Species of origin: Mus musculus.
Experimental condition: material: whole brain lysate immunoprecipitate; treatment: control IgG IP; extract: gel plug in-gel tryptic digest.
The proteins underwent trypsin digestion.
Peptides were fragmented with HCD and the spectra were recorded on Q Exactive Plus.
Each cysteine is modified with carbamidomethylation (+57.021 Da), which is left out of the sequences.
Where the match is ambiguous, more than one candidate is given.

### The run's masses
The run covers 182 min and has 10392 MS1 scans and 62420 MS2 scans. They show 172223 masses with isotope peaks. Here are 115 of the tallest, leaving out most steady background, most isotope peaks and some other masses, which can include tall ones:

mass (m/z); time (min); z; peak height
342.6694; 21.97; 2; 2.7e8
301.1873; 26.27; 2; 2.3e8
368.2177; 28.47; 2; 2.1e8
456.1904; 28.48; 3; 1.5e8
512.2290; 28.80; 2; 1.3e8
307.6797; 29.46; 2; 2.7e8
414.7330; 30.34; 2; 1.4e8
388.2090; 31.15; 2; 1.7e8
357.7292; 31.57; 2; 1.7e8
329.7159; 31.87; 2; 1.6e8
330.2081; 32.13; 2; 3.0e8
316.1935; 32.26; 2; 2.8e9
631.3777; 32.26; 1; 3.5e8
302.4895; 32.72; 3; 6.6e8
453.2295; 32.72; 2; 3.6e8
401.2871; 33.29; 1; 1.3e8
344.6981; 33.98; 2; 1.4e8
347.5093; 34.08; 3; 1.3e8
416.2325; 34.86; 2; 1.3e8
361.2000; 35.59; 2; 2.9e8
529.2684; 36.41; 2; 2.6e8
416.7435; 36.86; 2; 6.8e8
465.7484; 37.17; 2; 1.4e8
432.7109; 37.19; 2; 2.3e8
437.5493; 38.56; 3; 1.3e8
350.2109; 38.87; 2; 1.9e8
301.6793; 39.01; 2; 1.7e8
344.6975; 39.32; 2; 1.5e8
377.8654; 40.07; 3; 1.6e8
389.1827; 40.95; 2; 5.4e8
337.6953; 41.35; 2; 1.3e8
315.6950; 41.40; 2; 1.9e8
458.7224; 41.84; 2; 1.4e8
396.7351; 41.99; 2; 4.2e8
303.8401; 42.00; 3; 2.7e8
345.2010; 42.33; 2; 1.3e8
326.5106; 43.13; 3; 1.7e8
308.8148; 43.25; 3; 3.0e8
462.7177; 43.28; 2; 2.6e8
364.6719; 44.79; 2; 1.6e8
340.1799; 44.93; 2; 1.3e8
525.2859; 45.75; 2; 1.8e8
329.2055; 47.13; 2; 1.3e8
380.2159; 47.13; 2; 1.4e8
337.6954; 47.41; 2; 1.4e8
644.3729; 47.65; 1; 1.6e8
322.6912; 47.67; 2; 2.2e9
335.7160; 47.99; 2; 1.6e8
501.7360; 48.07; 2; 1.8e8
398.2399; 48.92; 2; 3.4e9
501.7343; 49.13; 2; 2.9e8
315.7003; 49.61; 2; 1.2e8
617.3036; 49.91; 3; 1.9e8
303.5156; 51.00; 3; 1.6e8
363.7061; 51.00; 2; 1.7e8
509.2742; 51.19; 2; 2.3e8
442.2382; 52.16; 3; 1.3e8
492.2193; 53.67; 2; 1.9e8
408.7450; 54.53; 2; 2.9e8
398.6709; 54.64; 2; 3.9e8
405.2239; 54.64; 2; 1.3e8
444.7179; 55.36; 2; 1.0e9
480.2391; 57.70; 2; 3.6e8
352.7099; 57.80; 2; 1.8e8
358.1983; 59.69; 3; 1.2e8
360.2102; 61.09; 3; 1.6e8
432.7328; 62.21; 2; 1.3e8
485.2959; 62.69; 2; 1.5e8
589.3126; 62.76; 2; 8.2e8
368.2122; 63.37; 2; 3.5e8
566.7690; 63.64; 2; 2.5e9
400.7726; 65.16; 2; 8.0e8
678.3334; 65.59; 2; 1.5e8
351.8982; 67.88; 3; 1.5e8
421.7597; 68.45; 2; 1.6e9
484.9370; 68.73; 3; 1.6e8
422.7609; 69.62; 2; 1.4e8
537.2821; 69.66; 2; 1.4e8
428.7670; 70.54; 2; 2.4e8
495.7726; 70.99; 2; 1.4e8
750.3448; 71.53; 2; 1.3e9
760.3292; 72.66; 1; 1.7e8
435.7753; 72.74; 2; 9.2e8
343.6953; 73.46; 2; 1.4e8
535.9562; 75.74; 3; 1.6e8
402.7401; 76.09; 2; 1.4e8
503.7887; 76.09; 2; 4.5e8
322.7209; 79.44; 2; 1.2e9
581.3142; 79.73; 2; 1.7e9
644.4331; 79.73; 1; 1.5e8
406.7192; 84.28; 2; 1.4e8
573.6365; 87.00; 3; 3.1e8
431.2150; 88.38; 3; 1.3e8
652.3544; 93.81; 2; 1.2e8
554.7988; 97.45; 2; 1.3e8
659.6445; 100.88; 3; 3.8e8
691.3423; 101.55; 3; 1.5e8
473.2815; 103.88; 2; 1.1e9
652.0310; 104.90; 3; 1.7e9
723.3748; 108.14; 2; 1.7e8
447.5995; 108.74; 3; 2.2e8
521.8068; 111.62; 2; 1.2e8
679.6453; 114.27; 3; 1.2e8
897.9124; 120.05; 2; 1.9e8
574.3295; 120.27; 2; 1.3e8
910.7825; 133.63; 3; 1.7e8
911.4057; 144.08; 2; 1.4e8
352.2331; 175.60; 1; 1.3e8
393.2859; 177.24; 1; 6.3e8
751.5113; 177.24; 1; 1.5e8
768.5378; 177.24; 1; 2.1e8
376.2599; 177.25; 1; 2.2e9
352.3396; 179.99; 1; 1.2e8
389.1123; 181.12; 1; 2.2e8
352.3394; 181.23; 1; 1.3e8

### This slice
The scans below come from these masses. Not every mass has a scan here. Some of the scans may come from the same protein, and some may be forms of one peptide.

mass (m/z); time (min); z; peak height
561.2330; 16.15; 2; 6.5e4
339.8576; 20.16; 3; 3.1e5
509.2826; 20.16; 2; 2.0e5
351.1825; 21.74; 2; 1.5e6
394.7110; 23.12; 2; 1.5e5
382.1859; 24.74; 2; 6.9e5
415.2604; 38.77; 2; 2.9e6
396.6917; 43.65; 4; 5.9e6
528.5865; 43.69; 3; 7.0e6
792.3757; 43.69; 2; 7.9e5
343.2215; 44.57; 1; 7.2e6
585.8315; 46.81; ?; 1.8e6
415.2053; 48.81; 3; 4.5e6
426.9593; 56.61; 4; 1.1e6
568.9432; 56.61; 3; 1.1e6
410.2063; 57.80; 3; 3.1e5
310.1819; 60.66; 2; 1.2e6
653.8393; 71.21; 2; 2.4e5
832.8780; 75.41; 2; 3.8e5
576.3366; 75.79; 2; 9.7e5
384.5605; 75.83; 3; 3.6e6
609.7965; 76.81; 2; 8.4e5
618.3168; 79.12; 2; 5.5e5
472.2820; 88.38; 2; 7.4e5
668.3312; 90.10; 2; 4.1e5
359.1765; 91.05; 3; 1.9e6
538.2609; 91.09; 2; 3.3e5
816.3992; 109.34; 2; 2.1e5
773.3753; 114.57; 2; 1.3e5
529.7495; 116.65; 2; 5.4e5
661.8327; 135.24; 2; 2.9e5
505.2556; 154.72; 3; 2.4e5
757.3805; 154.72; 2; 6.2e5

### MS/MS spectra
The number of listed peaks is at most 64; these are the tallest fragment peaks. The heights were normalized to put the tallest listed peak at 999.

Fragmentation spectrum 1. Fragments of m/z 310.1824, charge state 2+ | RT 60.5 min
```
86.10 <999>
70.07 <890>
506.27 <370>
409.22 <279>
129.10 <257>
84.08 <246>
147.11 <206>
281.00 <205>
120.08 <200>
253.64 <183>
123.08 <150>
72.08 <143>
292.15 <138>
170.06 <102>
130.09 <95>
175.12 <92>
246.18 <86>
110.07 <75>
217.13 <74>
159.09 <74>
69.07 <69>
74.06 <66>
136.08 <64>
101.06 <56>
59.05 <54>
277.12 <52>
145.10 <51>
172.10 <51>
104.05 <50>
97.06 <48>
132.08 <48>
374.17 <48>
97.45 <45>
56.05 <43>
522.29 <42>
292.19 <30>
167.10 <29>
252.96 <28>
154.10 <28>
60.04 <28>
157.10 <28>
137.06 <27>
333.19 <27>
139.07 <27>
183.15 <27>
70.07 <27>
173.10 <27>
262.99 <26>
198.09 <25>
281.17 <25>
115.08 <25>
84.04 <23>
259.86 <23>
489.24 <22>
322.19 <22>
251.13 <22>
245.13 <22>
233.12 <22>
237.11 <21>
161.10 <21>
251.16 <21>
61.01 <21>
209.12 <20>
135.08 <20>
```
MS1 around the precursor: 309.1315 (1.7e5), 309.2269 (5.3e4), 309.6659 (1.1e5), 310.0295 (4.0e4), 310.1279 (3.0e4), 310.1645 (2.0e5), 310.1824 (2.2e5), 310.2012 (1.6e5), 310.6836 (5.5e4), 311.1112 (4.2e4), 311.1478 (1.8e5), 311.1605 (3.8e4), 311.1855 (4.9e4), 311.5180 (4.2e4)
Interpreted peaks: none made
Likeliest peptide: not identified

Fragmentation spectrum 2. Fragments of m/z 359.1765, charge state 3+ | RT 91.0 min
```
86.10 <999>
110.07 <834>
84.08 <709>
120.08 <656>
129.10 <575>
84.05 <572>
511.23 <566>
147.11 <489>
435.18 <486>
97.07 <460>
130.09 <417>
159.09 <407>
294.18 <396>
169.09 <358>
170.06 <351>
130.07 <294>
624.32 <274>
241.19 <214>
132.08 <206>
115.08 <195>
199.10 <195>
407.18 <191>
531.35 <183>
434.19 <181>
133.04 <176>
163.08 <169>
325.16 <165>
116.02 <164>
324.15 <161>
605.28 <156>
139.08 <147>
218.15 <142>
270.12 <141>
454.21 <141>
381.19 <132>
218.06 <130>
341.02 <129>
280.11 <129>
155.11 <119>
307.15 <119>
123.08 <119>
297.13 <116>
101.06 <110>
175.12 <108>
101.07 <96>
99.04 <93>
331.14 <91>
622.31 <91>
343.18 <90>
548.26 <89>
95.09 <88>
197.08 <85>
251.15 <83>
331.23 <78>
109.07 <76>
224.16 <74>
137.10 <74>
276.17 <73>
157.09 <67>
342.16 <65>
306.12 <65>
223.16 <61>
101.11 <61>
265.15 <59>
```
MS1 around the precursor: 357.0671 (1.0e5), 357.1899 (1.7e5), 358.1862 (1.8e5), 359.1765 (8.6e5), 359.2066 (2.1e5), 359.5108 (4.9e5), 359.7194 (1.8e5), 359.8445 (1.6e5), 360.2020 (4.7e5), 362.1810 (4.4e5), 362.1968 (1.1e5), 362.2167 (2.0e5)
Interpreted peaks: 86.10 = immonium L/I, 110.07 = immonium H, 84.08 = immonium K-NH3, 120.08 = immonium F, 129.10 = y1-H2O+, 84.05 = immonium Q-NH3, 511.23 = y4+, 147.11 = y1+, 435.18 = b3-NH3+, 130.09 = y1-NH3+, 159.09 = immonium W, 294.18 = y2+, 624.32 = y5+, 434.19 = b3-H2O+, 133.04 = immonium C(cam), 324.15 = internal WH, 605.28 = b5-NH3+, 454.21 = y3+, 381.19 = y6++, 218.06 = internal GC, 297.13 = b2-H2O+, 101.07 = a1+, 331.14 = internal LGC, 622.31 = b5+, 548.26 = b4-NH3+, 251.15 = internal HL, 276.17 = y2-H2O+, 223.16 = internal HL-CO, 101.11 = immonium K
Likeliest peptide: QWHLGCFK (99%)
From: Actin-binding LIM protein 1 (Ablim1, Q8K4G5)

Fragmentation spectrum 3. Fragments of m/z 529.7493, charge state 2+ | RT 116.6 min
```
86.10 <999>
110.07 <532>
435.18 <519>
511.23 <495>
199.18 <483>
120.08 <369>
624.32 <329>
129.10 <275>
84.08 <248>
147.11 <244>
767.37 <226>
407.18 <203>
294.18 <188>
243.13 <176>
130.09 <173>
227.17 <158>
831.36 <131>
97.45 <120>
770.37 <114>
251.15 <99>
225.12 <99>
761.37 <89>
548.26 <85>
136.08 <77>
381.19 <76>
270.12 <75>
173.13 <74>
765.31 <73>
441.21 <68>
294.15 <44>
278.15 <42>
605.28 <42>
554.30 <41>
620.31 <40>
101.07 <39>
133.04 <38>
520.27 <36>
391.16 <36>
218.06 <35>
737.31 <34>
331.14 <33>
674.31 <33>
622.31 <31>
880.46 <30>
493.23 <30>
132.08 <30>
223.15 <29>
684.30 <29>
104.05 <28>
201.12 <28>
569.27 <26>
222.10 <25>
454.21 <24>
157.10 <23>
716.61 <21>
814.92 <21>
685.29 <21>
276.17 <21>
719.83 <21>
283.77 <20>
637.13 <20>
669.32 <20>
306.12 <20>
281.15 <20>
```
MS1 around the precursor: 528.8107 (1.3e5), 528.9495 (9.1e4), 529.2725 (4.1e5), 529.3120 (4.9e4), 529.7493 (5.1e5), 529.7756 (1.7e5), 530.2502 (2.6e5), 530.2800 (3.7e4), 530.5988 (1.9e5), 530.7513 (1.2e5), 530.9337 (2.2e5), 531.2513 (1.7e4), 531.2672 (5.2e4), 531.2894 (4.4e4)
Compared with scan 2, this peptide measures about 17.02 Da lighter. The peaks in common include scan 2's y1+, y2+, y3+, y4+, y5+ and y6++. Shifted by that mass: that scan's b5+ to 605.28.
Interpreted peaks: 86.10 = immonium L/I, 110.07 = immonium H, 435.18 = b3+, 511.23 = y4+, 120.08 = immonium F, 624.32 = y5+, 129.10 = y1-H2O+, 84.08 = immonium K-NH3, 147.11 = y1+, 407.18 = a3+, 294.18 = y2+, 130.09 = y1-NH3+, 251.15 = internal HL, 761.37 = y6+, 548.26 = b4+, 381.19 = y6++, 270.12 = a2+, 765.31 = b6+, 605.28 = b5+, 101.07 = immonium Q, 133.04 = immonium C(cam), 520.27 = a4+, 218.06 = internal GC, 331.14 = internal LGC, 223.15 = internal HL-CO, 454.21 = y3+, 276.17 = y2-H2O+
Likeliest peptide: (-17.03)-QWHLGCFK (99%)
From: Actin-binding LIM protein 1 (Ablim1, Q8K4G5)

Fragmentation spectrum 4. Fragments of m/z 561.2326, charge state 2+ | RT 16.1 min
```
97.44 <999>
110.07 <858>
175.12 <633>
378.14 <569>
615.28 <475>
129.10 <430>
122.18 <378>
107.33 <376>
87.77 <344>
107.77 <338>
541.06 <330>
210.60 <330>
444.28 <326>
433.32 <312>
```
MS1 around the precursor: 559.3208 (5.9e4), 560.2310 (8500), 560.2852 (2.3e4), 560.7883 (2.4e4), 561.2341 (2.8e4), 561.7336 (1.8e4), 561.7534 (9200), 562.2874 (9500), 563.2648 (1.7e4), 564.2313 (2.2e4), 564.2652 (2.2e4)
Interpreted peaks: 110.07 = immonium H, 175.12 = y1+, 378.14 = b3+, 615.28 = y5+
Likeliest peptide: (-17.03)-QEHEDSTHR (90%)
From: Serine/threonine-protein kinase MRCK beta (Cdc42bpb, Q7TT50)

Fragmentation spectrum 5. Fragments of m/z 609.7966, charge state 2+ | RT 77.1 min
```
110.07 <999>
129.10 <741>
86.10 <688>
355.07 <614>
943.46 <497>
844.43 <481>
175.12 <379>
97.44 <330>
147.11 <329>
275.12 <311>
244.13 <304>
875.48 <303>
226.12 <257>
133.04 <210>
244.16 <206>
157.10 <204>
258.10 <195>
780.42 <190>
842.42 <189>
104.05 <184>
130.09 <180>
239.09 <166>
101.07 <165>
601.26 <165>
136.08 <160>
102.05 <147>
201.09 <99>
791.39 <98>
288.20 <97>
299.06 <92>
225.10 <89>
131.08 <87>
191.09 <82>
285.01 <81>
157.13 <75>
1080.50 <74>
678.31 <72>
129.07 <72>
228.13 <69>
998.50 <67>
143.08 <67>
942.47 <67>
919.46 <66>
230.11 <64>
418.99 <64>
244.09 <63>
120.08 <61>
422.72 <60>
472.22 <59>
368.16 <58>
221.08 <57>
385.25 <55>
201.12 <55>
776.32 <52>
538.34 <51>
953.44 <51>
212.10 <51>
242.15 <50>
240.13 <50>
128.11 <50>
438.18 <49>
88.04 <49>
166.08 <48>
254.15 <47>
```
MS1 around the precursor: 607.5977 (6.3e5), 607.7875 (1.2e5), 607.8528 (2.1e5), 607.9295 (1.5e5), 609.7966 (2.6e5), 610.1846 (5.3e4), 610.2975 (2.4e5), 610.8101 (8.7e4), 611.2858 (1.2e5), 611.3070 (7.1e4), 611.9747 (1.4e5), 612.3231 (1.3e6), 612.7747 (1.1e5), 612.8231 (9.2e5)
Interpreted peaks: 129.10 = a2+, 86.10 = immonium L/I, 844.43 = y7+, 147.11 = y1+, 244.13 = b3+, 226.12 = b3-H2O+, 244.16 = y2+, 157.10 = b2+, 780.42 = y7-CH4SO+, 104.05 = immonium M, 130.09 = y1-NH3+, 601.26 = internal PNM(+15.99)LE, 102.05 = immonium E, 998.50 = y9-CH4SO+, 422.72 = y7++, 472.22 = b5+
Likeliest peptide: GVSMPNM(+15.99)LEPK (99%)
From: Actin-binding LIM protein 1 (Ablim1, Q8K4G5)

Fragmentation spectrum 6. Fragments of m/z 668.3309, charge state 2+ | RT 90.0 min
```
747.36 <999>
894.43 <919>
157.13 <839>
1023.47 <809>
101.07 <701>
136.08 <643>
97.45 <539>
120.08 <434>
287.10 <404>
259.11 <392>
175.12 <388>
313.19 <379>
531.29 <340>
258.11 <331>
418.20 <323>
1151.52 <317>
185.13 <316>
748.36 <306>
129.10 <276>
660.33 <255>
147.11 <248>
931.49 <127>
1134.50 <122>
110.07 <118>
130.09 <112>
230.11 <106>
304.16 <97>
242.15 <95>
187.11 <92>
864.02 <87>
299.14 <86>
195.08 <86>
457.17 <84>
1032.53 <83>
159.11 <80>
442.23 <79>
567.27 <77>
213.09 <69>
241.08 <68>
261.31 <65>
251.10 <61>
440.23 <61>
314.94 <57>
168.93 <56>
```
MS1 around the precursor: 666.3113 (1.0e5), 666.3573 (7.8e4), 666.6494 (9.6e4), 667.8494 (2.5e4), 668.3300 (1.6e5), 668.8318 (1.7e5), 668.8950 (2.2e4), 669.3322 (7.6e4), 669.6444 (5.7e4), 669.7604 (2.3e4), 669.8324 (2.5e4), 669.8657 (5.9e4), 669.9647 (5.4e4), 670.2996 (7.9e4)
Interpreted peaks: 747.36 = y6+, 894.43 = y7+, 157.13 = a2+, 1023.47 = y8+, 101.07 = immonium Q, 120.08 = immonium F, 175.12 = y1+, 313.19 = b3+, 531.29 = y4+, 258.11 = internal QE, 418.20 = y3+, 1151.52 = y9+, 185.13 = b2+, 660.33 = y5+, 1134.50 = y9-NH3+, 230.11 = internal QE-CO, 304.16 = y2+, 242.15 = internal LQ, 442.23 = b4+, 567.27 = y9-H2O++
Likeliest peptide: ALQEFSELNER (99%)
From: Serine/threonine-protein kinase MRCK beta (Cdc42bpb, Q7TT50)

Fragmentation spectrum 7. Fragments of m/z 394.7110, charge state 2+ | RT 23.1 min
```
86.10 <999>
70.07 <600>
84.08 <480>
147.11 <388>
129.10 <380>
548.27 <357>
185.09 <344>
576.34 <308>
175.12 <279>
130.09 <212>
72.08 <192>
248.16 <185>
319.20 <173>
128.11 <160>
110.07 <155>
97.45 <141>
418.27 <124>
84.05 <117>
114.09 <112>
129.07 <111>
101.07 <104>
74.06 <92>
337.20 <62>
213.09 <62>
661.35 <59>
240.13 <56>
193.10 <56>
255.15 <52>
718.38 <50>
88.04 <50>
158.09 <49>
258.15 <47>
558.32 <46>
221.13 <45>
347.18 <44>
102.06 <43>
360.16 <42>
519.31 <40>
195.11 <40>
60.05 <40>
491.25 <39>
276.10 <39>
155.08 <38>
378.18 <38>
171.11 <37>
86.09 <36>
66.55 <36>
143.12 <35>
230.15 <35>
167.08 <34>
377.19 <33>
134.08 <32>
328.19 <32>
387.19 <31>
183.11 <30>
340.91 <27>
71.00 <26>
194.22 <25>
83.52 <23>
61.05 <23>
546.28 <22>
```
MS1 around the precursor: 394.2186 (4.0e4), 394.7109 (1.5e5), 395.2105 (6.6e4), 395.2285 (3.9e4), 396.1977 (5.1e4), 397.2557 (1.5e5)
Interpreted peaks: 70.07 = immonium P, 84.08 = immonium K-NH3, 147.11 = y1+, 129.10 = y1-H2O+, 185.09 = a2+, 576.34 = y6+, 130.09 = y1-NH3+, 72.08 = immonium V, 248.16 = y2+, 319.20 = y3+, 418.27 = y4+, 74.06 = immonium T, 337.20 = y7++, 213.09 = b2+, 240.13 = internal GTV-H2O, 88.04 = a1+, 258.15 = internal GTV, 558.32 = y6-H2O+, 519.31 = y5+, 230.15 = y2-H2O+, 328.19 = y7-H2O++
Likeliest peptide: DPGTVATK (99%)
From: Signal transducing adapter molecule 1 (Stam, P70297)

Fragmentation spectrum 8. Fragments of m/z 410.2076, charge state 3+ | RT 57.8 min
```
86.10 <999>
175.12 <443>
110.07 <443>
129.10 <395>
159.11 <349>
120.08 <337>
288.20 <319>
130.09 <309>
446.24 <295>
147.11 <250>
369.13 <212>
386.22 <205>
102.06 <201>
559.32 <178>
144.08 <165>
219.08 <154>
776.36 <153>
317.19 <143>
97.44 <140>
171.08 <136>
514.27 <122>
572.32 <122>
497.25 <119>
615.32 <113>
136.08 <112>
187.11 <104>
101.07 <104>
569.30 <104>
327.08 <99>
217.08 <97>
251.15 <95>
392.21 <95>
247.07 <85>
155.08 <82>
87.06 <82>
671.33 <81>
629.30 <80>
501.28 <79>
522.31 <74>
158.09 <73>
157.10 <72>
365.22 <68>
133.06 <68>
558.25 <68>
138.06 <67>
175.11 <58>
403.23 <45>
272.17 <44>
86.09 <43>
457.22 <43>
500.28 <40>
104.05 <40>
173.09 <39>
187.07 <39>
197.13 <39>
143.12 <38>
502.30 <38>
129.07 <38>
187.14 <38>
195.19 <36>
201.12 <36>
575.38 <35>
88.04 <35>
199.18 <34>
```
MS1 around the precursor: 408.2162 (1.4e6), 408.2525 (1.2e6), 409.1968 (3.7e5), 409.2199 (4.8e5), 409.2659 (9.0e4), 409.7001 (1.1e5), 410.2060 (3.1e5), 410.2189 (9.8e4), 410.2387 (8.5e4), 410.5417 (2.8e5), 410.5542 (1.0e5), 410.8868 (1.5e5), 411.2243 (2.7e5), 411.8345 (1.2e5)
Interpreted peaks: 86.10 = immonium L/I, 175.12 = y1+, 110.07 = immonium H, 120.08 = immonium F, 386.22 = y3+, 776.36 = y6+, 514.27 = y4+, 497.25 = y4-NH3+, 101.07 = immonium Q, 87.06 = immonium N, 629.30 = y5+, 158.09 = y1-NH3+, 175.11 = a2+, 457.22 = y7++, 88.04 = immonium D
Likeliest peptide: TTLHFDQPNR (99%)
From: RAB11-binding protein RELCH (Relch, Q148V7)

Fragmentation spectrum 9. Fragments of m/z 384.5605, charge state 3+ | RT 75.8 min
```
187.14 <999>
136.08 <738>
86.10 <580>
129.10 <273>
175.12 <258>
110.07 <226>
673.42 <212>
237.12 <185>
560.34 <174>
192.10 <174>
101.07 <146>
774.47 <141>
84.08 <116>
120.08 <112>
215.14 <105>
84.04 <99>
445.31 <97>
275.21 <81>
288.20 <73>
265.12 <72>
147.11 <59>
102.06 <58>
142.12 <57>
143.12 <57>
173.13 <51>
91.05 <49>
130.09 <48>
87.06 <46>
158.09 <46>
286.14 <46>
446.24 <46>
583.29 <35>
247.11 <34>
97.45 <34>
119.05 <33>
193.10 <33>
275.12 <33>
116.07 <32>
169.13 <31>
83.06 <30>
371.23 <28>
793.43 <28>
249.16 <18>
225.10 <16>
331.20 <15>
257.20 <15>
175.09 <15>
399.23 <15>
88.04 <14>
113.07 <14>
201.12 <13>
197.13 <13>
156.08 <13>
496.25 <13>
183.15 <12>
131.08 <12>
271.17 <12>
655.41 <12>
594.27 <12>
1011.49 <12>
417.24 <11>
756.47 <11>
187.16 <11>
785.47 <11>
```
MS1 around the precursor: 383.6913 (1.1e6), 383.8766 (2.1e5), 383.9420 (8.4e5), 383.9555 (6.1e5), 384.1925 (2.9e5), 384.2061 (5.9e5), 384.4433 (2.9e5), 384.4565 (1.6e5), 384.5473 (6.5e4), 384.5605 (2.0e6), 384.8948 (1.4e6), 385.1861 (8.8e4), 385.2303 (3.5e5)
Interpreted peaks: 187.14 = a2+, 136.08 = immonium Y, 86.10 = immonium L/I, 129.10 = y1-H2O+, 673.42 = y6+, 237.12 = internal YT-CO, 560.34 = y5+, 774.47 = y7+, 84.08 = immonium K-NH3, 215.14 = b2+, 445.31 = y4+, 275.21 = y2+, 265.12 = internal YT, 147.11 = y1+, 130.09 = y1-NH3+, 286.14 = internal IDG, 247.11 = internal YT-H2O, 257.20 = y2-H2O+, 88.04 = immonium D, 197.13 = b2-H2O+, 655.41 = y6-H2O+, 756.47 = y7-H2O+
Likeliest peptide: TIYTIDGLKK (99%)
From: Serine/threonine-protein kinase DCLK1 (Dclk1, Q9JLM8)

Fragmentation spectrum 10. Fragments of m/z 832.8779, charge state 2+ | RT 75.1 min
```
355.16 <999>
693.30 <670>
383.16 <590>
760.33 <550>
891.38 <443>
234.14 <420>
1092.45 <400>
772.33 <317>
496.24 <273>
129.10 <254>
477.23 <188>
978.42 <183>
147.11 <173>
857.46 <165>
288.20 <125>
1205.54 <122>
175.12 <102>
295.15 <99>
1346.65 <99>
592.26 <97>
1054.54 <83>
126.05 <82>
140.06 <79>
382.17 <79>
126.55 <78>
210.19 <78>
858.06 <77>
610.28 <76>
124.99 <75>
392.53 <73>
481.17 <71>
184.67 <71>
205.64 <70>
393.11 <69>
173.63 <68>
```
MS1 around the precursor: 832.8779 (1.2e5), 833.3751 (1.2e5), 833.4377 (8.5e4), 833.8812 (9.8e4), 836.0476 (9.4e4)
Interpreted peaks: none made
Likeliest peptide: no reliable match

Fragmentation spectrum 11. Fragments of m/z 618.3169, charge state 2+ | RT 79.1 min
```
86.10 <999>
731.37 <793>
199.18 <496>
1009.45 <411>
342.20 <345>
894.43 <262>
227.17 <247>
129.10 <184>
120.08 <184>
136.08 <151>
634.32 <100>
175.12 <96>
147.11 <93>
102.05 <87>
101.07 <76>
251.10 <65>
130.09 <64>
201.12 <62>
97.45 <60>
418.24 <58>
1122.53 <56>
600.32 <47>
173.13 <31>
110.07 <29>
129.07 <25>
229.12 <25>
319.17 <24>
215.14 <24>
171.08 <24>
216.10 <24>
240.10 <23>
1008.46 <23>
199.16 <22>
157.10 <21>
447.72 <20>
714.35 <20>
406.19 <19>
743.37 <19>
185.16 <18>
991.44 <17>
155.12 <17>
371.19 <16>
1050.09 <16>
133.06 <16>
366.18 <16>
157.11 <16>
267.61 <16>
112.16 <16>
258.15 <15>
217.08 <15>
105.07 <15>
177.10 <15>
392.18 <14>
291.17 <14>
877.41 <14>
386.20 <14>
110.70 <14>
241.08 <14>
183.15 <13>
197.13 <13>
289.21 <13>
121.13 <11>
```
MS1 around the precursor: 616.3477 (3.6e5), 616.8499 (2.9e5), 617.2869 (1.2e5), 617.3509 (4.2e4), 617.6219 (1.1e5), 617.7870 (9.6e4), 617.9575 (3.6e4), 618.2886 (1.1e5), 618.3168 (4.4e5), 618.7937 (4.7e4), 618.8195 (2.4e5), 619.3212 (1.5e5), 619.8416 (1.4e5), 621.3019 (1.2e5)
Interpreted peaks: 86.10 = immonium L/I, 731.37 = y7+, 199.18 = a2+, 1009.45 = y9+, 342.20 = b3+, 894.43 = y8+, 227.17 = b2+, 136.08 = immonium Y, 634.32 = y6+, 175.12 = y1+, 102.05 = immonium E, 201.12 = internal LD-CO, 418.24 = y4+, 229.12 = internal LD, 319.17 = y3+, 447.72 = y8++, 714.35 = y7-NH3+, 991.44 = y9-H2O+, 157.11 = y1-H2O+, 217.08 = internal SE, 392.18 = internal LDY, 877.41 = y8-NH3+
Likeliest peptide: ILDYPSEVSGR (99%)
From: Muscular LMNA-interacting protein (Mlip, Q5FW52)

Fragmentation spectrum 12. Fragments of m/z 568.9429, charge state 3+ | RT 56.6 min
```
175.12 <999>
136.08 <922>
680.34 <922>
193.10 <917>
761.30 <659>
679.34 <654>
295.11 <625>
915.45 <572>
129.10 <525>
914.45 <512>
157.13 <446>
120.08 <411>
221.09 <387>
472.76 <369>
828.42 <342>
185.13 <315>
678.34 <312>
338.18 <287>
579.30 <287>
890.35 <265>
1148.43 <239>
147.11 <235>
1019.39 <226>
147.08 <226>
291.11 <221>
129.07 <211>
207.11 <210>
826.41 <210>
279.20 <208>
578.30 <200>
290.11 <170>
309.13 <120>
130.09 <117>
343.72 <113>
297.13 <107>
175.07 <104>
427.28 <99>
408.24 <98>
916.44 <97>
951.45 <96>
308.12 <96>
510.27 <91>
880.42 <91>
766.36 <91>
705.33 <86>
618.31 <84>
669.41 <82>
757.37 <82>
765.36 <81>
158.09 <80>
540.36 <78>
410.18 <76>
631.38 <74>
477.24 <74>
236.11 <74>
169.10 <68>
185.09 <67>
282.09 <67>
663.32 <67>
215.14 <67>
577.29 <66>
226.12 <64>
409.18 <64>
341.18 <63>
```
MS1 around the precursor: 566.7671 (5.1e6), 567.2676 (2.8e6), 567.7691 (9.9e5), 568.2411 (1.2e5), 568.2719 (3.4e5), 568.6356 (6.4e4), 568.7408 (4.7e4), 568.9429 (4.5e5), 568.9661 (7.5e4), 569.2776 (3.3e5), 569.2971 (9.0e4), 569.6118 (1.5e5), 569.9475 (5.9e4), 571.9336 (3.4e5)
Interpreted peaks: 175.12 = y1+, 761.30 = b7+, 472.76 = y7++, 890.35 = b8+, 1148.43 = b10+, 1019.39 = b9+, 147.08 = a2+, 279.20 = y4++, 343.72 = y5++, 175.07 = b2+, 427.28 = y3-NH3+, 408.24 = y6++, 669.41 = y5-NH3+, 757.37 = y12-NH3++, 158.09 = y1-NH3+, 540.36 = y4-NH3+
Likeliest peptide: SSGREEDEEELLRR (90%)
From: Actin-binding LIM protein 1 (Ablim1, Q8K4G5)

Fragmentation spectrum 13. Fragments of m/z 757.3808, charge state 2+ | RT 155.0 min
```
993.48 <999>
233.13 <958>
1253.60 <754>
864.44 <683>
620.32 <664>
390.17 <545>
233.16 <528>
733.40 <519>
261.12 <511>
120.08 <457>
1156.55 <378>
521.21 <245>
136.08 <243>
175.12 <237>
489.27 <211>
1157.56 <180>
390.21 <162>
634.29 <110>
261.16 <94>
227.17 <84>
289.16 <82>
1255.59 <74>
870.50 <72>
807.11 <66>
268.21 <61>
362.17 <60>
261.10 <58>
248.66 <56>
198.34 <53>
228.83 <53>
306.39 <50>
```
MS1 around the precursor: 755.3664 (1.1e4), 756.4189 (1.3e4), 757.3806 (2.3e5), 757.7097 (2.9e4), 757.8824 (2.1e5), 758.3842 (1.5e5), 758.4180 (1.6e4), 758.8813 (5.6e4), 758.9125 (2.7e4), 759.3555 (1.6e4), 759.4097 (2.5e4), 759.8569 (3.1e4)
Interpreted peaks: 993.48 = y8+, 233.13 = internal PY-CO, 1253.60 = y10+, 864.44 = y7+, 620.32 = y5+, 390.17 = internal PYE, 233.16 = a2+, 733.40 = y6+, 261.12 = internal PY, 120.08 = immonium F, 1156.55 = y9+, 521.21 = internal PYEM, 136.08 = immonium Y, 175.12 = y1+, 489.27 = y4+, 390.21 = y3+, 634.29 = internal PYEML, 261.16 = b2+, 289.16 = y2+
Likeliest peptide: IFPYEMLMVTNR (99%)
From: Actin-binding LIM protein 1 (Ablim1, Q8K4G5)

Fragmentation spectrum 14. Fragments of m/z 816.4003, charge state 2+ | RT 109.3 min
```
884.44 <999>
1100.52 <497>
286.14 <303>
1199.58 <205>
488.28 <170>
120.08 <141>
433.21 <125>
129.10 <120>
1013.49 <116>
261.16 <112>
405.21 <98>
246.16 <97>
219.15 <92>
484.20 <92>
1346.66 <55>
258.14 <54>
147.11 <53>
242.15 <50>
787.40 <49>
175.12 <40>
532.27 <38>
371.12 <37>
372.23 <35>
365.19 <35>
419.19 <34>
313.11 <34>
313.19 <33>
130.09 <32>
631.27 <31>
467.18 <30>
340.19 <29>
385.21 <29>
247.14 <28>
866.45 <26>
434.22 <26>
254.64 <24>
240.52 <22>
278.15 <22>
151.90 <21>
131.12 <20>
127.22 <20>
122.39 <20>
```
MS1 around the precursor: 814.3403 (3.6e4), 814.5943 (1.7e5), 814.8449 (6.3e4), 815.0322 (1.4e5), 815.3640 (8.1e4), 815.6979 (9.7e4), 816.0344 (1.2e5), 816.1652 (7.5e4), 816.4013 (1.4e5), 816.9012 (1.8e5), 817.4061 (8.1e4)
Interpreted peaks: 884.44 = y8+, 1100.52 = y10+, 286.14 = b3+, 1199.58 = y11+, 488.28 = y4+, 120.08 = immonium F, 433.21 = b4+, 1013.49 = y9+, 261.16 = internal IF, 405.21 = a4+, 246.16 = y2+, 219.15 = internal FV-CO, 1346.66 = y12+, 258.14 = a3+, 787.40 = y7+, 175.12 = y1+, 532.27 = b5+, 247.14 = internal FV, 434.22 = y8-NH3++
Likeliest peptide: GDIFVSEPSPDLEAR (99%)
From: Tectonin beta-propeller repeat-containing protein 1 (Tecpr1, Q80VP0)

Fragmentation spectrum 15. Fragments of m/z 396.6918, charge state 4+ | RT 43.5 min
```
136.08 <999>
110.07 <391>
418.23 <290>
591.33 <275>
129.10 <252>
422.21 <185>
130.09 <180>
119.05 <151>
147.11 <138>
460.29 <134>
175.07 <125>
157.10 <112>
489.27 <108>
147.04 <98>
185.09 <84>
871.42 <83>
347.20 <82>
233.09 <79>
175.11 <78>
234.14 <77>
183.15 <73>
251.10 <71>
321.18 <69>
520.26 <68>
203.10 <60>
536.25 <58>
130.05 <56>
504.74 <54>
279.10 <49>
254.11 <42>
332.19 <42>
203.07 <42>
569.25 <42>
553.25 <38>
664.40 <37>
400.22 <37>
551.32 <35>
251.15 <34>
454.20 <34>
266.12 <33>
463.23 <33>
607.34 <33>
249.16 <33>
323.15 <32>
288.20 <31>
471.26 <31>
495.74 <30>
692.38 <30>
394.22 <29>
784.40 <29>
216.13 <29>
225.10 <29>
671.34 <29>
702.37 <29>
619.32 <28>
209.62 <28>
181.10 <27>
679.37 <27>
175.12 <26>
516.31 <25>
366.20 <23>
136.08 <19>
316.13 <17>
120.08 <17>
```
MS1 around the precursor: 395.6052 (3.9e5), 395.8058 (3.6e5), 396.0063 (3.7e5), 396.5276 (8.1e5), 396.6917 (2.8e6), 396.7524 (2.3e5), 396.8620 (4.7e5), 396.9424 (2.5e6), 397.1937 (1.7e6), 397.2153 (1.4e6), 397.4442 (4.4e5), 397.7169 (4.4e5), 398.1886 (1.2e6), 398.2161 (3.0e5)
Interpreted peaks: 136.08 = immonium Y, 110.07 = immonium H, 418.23 = y4+, 129.10 = y1-H2O+, 130.09 = y1-NH3+, 147.11 = y1+, 175.07 = internal SS, 157.10 = internal SP-CO, 489.27 = y5+, 185.09 = internal SP, 871.42 = y9+, 234.14 = y2+, 251.10 = a2+, 321.18 = y3+, 504.74 = y10++, 279.10 = b2+, 203.07 = internal DS, 400.22 = y4-H2O+, 251.15 = internal LH, 471.26 = y5-H2O+, 495.74 = y10-H2O++, 784.40 = y8+, 216.13 = y2-H2O+, 225.10 = internal HS, 209.62 = y4++
Likeliest peptide: YDSPLHSASHAPSSK (99%)
From: Actin-binding LIM protein 1 (Ablim1, Q8K4G5)

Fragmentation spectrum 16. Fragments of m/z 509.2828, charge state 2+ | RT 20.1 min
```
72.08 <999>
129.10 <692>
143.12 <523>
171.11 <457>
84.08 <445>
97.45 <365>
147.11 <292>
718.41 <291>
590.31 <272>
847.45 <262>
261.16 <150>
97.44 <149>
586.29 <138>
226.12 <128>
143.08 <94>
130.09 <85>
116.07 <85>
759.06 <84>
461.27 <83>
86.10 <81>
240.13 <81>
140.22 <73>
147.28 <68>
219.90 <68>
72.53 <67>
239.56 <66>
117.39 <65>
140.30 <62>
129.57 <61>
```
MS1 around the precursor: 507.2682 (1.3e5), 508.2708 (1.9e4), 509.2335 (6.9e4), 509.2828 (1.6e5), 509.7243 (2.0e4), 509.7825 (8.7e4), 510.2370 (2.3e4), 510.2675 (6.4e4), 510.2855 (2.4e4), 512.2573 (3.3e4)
Interpreted peaks: 72.08 = immonium V, 129.10 = y1-H2O+, 143.12 = a2+, 171.11 = b2+, 84.08 = immonium K-NH3, 147.11 = y1+, 718.41 = y6+, 590.31 = y5+, 847.45 = y7+, 261.16 = y2+, 130.09 = y1-NH3+, 461.27 = y4+
Likeliest peptide: VAEKETVNK (99%)
From: Breakpoint cluster region protein (Bcr, Q6PAJ1)

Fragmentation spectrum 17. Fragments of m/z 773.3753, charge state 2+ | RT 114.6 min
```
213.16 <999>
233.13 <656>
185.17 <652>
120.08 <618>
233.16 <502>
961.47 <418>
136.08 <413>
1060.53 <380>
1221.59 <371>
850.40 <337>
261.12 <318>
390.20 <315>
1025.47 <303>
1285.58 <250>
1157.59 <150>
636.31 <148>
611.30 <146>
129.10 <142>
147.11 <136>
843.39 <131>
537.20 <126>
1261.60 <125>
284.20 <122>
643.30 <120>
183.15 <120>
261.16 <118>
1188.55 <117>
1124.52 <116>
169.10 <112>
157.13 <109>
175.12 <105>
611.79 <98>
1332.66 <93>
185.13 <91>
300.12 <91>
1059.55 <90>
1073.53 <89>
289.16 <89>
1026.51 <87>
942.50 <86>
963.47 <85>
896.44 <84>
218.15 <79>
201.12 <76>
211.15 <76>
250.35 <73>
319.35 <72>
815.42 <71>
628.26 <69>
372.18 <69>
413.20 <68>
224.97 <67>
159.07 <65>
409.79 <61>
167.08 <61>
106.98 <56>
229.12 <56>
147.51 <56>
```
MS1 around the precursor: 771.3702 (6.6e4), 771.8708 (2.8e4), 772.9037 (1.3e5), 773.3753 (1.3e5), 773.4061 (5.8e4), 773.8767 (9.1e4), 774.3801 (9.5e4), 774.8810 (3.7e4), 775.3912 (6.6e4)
Against scan 13, this peptide measures about 31.99 Da heavier. Recurring here: scan 13's b2+, y1+, y2+ and y3+. Shifted by that mass: that scan's y7+ to 896.44, y8+ to 1025.47, y9+ to 1188.55, y10+ to 1285.58.
Interpreted peaks: 120.08 = immonium F, 233.16 = a2+, 961.47 = y8-CH4SO+, 136.08 = immonium Y, 1221.59 = y10-CH4SO+, 390.20 = y3+, 1025.47 = y8+, 1285.58 = y10+, 636.31 = y5+, 611.30 = y10-CH4SO++, 537.20 = internal PYEM(+15.99), 643.30 = y10++, 261.16 = b2+, 1188.55 = y9+, 175.12 = y1+, 289.16 = y2+, 896.44 = y7+
Likeliest peptide: IFPYEM(+15.99)LM(+15.99)VTNR (99%)
From: Actin-binding LIM protein 1 (Ablim1, Q8K4G5)

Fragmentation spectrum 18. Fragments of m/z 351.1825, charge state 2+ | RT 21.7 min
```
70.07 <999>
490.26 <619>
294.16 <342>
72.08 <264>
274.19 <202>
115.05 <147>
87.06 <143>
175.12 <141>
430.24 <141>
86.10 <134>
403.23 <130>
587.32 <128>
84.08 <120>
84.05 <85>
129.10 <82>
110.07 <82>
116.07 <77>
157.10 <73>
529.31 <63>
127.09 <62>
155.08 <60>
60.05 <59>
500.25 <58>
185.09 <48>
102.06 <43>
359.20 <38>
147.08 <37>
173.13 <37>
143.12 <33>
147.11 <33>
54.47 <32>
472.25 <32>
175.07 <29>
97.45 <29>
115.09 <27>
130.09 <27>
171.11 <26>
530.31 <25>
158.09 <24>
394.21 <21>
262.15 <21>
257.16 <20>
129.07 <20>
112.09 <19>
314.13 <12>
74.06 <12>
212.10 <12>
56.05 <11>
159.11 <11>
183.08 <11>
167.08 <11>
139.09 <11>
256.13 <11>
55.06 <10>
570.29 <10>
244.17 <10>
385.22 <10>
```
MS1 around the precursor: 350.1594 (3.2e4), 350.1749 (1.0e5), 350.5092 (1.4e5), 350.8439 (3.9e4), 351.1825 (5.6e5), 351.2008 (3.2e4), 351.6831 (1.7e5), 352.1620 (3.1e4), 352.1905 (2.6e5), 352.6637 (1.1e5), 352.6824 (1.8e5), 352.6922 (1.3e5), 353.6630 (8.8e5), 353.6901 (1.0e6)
Interpreted peaks: 70.07 = immonium P, 490.26 = y4+, 294.16 = y5++, 72.08 = immonium V, 274.19 = y2+, 115.05 = b2+, 87.06 = a2+, 175.12 = y1+, 403.23 = y3+, 587.32 = y5+, 84.05 = immonium E-H2O, 157.10 = internal PS-CO, 127.09 = internal GP-CO, 155.08 = internal GP, 60.05 = immonium S, 185.09 = internal PS, 102.06 = immonium E, 472.25 = y4-H2O+, 158.09 = y1-NH3+, 257.16 = y2-NH3+, 112.09 = immonium R-NH3, 314.13 = internal PSE, 212.10 = b3+, 167.08 = internal PS-H2O, 570.29 = y5-NH3+, 385.22 = y3-H2O+
Likeliest peptide: GGPSEVR (95%)
From: Serine/threonine-protein kinase DCLK1 (Dclk1, Q9JLM8)

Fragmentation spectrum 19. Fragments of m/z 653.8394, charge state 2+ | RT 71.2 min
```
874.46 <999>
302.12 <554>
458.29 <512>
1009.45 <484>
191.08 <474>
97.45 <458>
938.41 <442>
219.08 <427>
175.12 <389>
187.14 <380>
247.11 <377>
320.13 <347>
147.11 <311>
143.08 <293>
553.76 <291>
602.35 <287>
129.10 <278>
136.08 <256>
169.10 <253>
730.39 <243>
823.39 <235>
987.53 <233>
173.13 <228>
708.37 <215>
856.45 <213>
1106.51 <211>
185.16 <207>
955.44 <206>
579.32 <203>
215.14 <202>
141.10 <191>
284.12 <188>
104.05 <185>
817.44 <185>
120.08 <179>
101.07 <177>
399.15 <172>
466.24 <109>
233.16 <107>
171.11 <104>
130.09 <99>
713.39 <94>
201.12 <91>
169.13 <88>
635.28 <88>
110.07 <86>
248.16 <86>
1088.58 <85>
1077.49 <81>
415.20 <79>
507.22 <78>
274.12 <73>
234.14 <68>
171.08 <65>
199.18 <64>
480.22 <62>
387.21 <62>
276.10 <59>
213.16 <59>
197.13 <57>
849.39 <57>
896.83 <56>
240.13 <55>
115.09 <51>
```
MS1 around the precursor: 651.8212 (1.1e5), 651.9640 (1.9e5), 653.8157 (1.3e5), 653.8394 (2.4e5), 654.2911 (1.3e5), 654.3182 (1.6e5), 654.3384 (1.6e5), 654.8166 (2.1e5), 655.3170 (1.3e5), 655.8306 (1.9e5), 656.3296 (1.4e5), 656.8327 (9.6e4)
Interpreted peaks: 874.46 = y9+, 302.12 = b3-H2O+, 458.29 = y4+, 191.08 = a2+, 219.08 = b2+, 320.13 = b3+, 147.11 = y1+, 602.35 = y6+, 129.10 = y1-H2O+, 987.53 = y10+, 856.45 = y9-H2O+, 104.05 = immonium M, 817.44 = y8+, 101.07 = immonium Q, 130.09 = y1-NH3+, 713.39 = y7-NH3+, 248.16 = y2+, 1088.58 = y11+, 415.20 = b4-H2O+
Likeliest peptide: SMTLGSQGSPITK (99%)
From: Rho guanine nucleotide exchange factor 17 (Arhgef17, Q80U35)

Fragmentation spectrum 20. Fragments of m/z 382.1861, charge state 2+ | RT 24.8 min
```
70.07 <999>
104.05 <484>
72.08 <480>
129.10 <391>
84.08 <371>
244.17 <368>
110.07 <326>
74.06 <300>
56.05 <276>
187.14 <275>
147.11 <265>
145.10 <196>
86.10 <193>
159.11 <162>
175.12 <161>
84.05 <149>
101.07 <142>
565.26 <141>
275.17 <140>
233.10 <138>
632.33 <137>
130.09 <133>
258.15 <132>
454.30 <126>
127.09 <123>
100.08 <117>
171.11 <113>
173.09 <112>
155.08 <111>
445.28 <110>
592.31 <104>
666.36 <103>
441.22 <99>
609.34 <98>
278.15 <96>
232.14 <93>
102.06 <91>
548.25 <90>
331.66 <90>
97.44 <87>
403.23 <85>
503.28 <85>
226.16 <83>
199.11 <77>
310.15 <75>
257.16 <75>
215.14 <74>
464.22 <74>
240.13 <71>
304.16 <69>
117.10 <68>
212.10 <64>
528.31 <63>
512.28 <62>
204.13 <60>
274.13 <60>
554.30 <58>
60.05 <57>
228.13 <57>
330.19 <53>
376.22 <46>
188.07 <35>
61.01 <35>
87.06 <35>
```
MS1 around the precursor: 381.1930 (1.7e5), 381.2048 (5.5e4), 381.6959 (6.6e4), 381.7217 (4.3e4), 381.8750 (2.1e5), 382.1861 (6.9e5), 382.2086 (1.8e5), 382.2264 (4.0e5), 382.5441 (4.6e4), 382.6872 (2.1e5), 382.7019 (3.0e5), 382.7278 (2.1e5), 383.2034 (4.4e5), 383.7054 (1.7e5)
Interpreted peaks: 70.07 = immonium P, 104.05 = immonium M, 129.10 = y1-H2O+, 84.08 = immonium K-NH3, 74.06 = a1+, 147.11 = y1+, 84.05 = immonium E-H2O, 565.26 = y5+, 130.09 = y1-NH3+, 171.11 = a2+, 278.15 = y2+, 102.06 = immonium E, 331.66 = y6++, 199.11 = b2+, 464.22 = y4+, 274.13 = y5-H2O++
Likeliest peptide: TPTGEMK (98%)
From: Myosin light chain 4 (Myl4, P09541)

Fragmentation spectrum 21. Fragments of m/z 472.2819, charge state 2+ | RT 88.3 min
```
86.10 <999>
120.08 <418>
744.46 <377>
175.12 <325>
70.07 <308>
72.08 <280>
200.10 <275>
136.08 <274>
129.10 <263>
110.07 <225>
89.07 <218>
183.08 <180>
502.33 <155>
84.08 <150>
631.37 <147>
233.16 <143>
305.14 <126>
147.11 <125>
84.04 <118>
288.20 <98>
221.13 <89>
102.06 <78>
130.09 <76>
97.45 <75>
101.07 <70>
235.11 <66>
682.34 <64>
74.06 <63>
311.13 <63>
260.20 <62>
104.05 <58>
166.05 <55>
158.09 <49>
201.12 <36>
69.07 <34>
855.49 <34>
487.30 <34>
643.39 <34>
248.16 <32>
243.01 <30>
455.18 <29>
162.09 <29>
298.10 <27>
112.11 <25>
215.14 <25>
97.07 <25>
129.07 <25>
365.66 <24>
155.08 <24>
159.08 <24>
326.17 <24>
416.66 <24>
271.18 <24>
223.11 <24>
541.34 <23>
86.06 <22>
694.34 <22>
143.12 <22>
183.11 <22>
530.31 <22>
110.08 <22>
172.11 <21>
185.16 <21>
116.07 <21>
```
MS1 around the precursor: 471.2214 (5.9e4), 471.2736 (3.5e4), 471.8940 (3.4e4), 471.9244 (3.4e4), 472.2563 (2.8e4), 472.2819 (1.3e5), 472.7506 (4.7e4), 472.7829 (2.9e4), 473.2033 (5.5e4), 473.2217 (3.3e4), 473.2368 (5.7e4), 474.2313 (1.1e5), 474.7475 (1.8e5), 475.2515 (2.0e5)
Interpreted peaks: 86.10 = immonium L/I, 744.46 = y6+, 175.12 = y1+, 200.10 = b2+, 183.08 = b2-NH3+, 502.33 = y4+, 631.37 = y5+, 84.04 = immonium E-H2O, 288.20 = y2+, 102.06 = immonium E, 101.07 = immonium Q, 74.06 = immonium T, 158.09 = y1-NH3+, 855.49 = y7-NH3+, 271.18 = y2-NH3+, 172.11 = a2+
Likeliest peptide: AQLETILR (99%)
From: Epidermal growth factor receptor substrate 15-like 1 (Eps15l1, Q60902)

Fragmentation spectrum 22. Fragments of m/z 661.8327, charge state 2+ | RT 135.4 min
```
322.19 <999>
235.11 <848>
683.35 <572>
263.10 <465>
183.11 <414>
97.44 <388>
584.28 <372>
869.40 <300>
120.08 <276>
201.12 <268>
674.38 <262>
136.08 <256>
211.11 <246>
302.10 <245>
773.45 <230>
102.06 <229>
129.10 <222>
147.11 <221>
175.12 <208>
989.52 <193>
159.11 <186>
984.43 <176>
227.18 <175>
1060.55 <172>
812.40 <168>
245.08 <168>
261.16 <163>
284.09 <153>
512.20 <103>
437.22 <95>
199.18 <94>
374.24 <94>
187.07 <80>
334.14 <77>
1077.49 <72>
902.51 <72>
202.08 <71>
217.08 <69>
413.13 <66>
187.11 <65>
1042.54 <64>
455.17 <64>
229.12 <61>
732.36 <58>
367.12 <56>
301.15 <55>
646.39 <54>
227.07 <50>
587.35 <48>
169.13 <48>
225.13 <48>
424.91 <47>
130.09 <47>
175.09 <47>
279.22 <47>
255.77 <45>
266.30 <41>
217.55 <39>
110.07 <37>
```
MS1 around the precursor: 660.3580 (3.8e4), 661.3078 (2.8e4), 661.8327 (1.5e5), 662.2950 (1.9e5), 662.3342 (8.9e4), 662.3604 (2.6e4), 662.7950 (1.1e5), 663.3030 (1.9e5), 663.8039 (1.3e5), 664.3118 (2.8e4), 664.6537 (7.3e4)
Interpreted peaks: 235.11 = a2+, 263.10 = b2+, 120.08 = immonium F, 674.38 = y6+, 773.45 = y7+, 102.06 = immonium E, 129.10 = y1-H2O+, 147.11 = y1+, 989.52 = y9+, 1060.55 = y10+, 261.16 = y2+, 374.24 = y3+, 334.14 = b3+, 1042.54 = y10-H2O+, 301.15 = internal VSN, 587.35 = y5+, 130.09 = y1-NH3+
Likeliest peptide: DFASEVSNVLNK (99%)
From: Signal transducing adapter molecule 1 (Stam, P70297)

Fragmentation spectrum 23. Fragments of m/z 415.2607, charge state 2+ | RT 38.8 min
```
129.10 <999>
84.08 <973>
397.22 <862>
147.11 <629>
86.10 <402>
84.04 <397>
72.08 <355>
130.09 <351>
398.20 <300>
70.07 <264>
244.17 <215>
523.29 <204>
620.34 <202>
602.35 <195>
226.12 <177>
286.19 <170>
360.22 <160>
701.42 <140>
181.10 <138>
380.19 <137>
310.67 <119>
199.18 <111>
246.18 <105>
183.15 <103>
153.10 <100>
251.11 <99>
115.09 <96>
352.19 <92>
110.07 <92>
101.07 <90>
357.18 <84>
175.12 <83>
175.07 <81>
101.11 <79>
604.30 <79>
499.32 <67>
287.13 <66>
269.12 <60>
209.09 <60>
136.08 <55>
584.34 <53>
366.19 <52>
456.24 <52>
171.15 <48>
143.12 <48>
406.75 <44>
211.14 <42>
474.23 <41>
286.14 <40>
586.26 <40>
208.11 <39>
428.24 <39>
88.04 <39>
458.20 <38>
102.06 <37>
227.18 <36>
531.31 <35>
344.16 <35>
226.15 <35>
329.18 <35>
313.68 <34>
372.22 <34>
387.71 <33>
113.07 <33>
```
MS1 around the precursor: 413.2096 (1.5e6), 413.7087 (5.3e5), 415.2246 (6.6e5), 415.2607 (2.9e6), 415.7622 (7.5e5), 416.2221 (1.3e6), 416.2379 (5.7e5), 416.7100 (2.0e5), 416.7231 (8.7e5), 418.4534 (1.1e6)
Interpreted peaks: 129.10 = y1-H2O+, 84.08 = immonium K-NH3, 147.11 = y1+, 86.10 = immonium L/I, 72.08 = immonium V, 130.09 = y1-NH3+, 602.35 = y6+, 701.42 = y7+, 246.18 = y2+, 357.18 = internal ADGL, 101.11 = a1+, 584.34 = b6+, 406.75 = precursor-NH3++, 211.14 = b2-NH3+, 286.14 = internal VAD, 88.04 = immonium D, 531.31 = y5+
Likeliest peptide: KVADGLVK (99%)
From: Dynactin subunit 3 (Dctn3, Q9Z0Y1)

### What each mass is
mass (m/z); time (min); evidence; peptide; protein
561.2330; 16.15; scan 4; (-17.03)-QEHEDSTHR; Cdc42bpb
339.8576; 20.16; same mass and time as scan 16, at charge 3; VAEKETVNK; Bcr
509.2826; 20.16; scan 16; VAEKETVNK; Bcr
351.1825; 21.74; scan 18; GGPSEVR; Dclk1
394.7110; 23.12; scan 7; DPGTVATK; Stam
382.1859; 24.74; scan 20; TPTGEMK; Myl4
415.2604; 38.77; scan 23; KVADGLVK; Dctn3
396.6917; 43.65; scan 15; YDSPLHSASHAPSSK; Ablim1
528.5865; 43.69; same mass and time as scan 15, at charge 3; YDSPLHSASHAPSSK; Ablim1
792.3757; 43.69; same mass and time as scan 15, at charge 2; YDSPLHSASHAPSSK; Ablim1
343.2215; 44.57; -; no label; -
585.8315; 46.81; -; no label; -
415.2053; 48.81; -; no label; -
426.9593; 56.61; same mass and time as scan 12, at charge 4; SSGREEDEEELLRR; Ablim1
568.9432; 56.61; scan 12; SSGREEDEEELLRR; Ablim1
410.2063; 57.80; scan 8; TTLHFDQPNR; Relch
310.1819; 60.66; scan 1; no label; -
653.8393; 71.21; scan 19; SMTLGSQGSPITK; Arhgef17
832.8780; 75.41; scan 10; no label; -
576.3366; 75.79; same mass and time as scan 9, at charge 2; TIYTIDGLKK; Dclk1
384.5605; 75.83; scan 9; TIYTIDGLKK; Dclk1
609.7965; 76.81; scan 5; GVSMPNM(+15.99)LEPK; Ablim1
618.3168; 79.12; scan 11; ILDYPSEVSGR; Mlip
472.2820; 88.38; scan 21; AQLETILR; Eps15l1
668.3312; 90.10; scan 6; ALQEFSELNER; Cdc42bpb
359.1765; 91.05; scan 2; QWHLGCFK; Ablim1
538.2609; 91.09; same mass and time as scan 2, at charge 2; QWHLGCFK; Ablim1
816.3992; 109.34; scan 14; GDIFVSEPSPDLEAR; Tecpr1
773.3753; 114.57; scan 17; IFPYEM(+15.99)LM(+15.99)VTNR; Ablim1
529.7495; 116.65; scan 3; (-17.03)-QWHLGCFK; Ablim1
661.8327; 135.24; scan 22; DFASEVSNVLNK; Stam
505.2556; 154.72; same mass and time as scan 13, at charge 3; IFPYEMLMVTNR; Ablim1
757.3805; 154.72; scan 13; IFPYEMLMVTNR; Ablim1

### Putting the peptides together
- Scans 2, 3, 5, 12, 13, 15 and 17: 5 peptides of Actin-binding LIM protein 1 (Ablim1, Q8K4G5). These scans cover residues 245-252, 670-683, 721-735 and 787-809 of its 861 residues.
- Scans 4 and 6: 2 peptides of Serine/threonine-protein kinase MRCK beta (Cdc42bpb, Q7TT50). These scans cover residues 519-527 and 573-583 of its 1713 residues.
- Scans 7 and 22: 2 peptides of Signal transducing adapter molecule 1 (Stam, P70297). These scans cover residues 88-99 and 163-170 of its 548 residues.
- Scans 9 and 18: 2 peptides of Serine/threonine-protein kinase DCLK1 (Dclk1, Q9JLM8). These scans cover residues 107-116 and 171-177 of its 756 residues.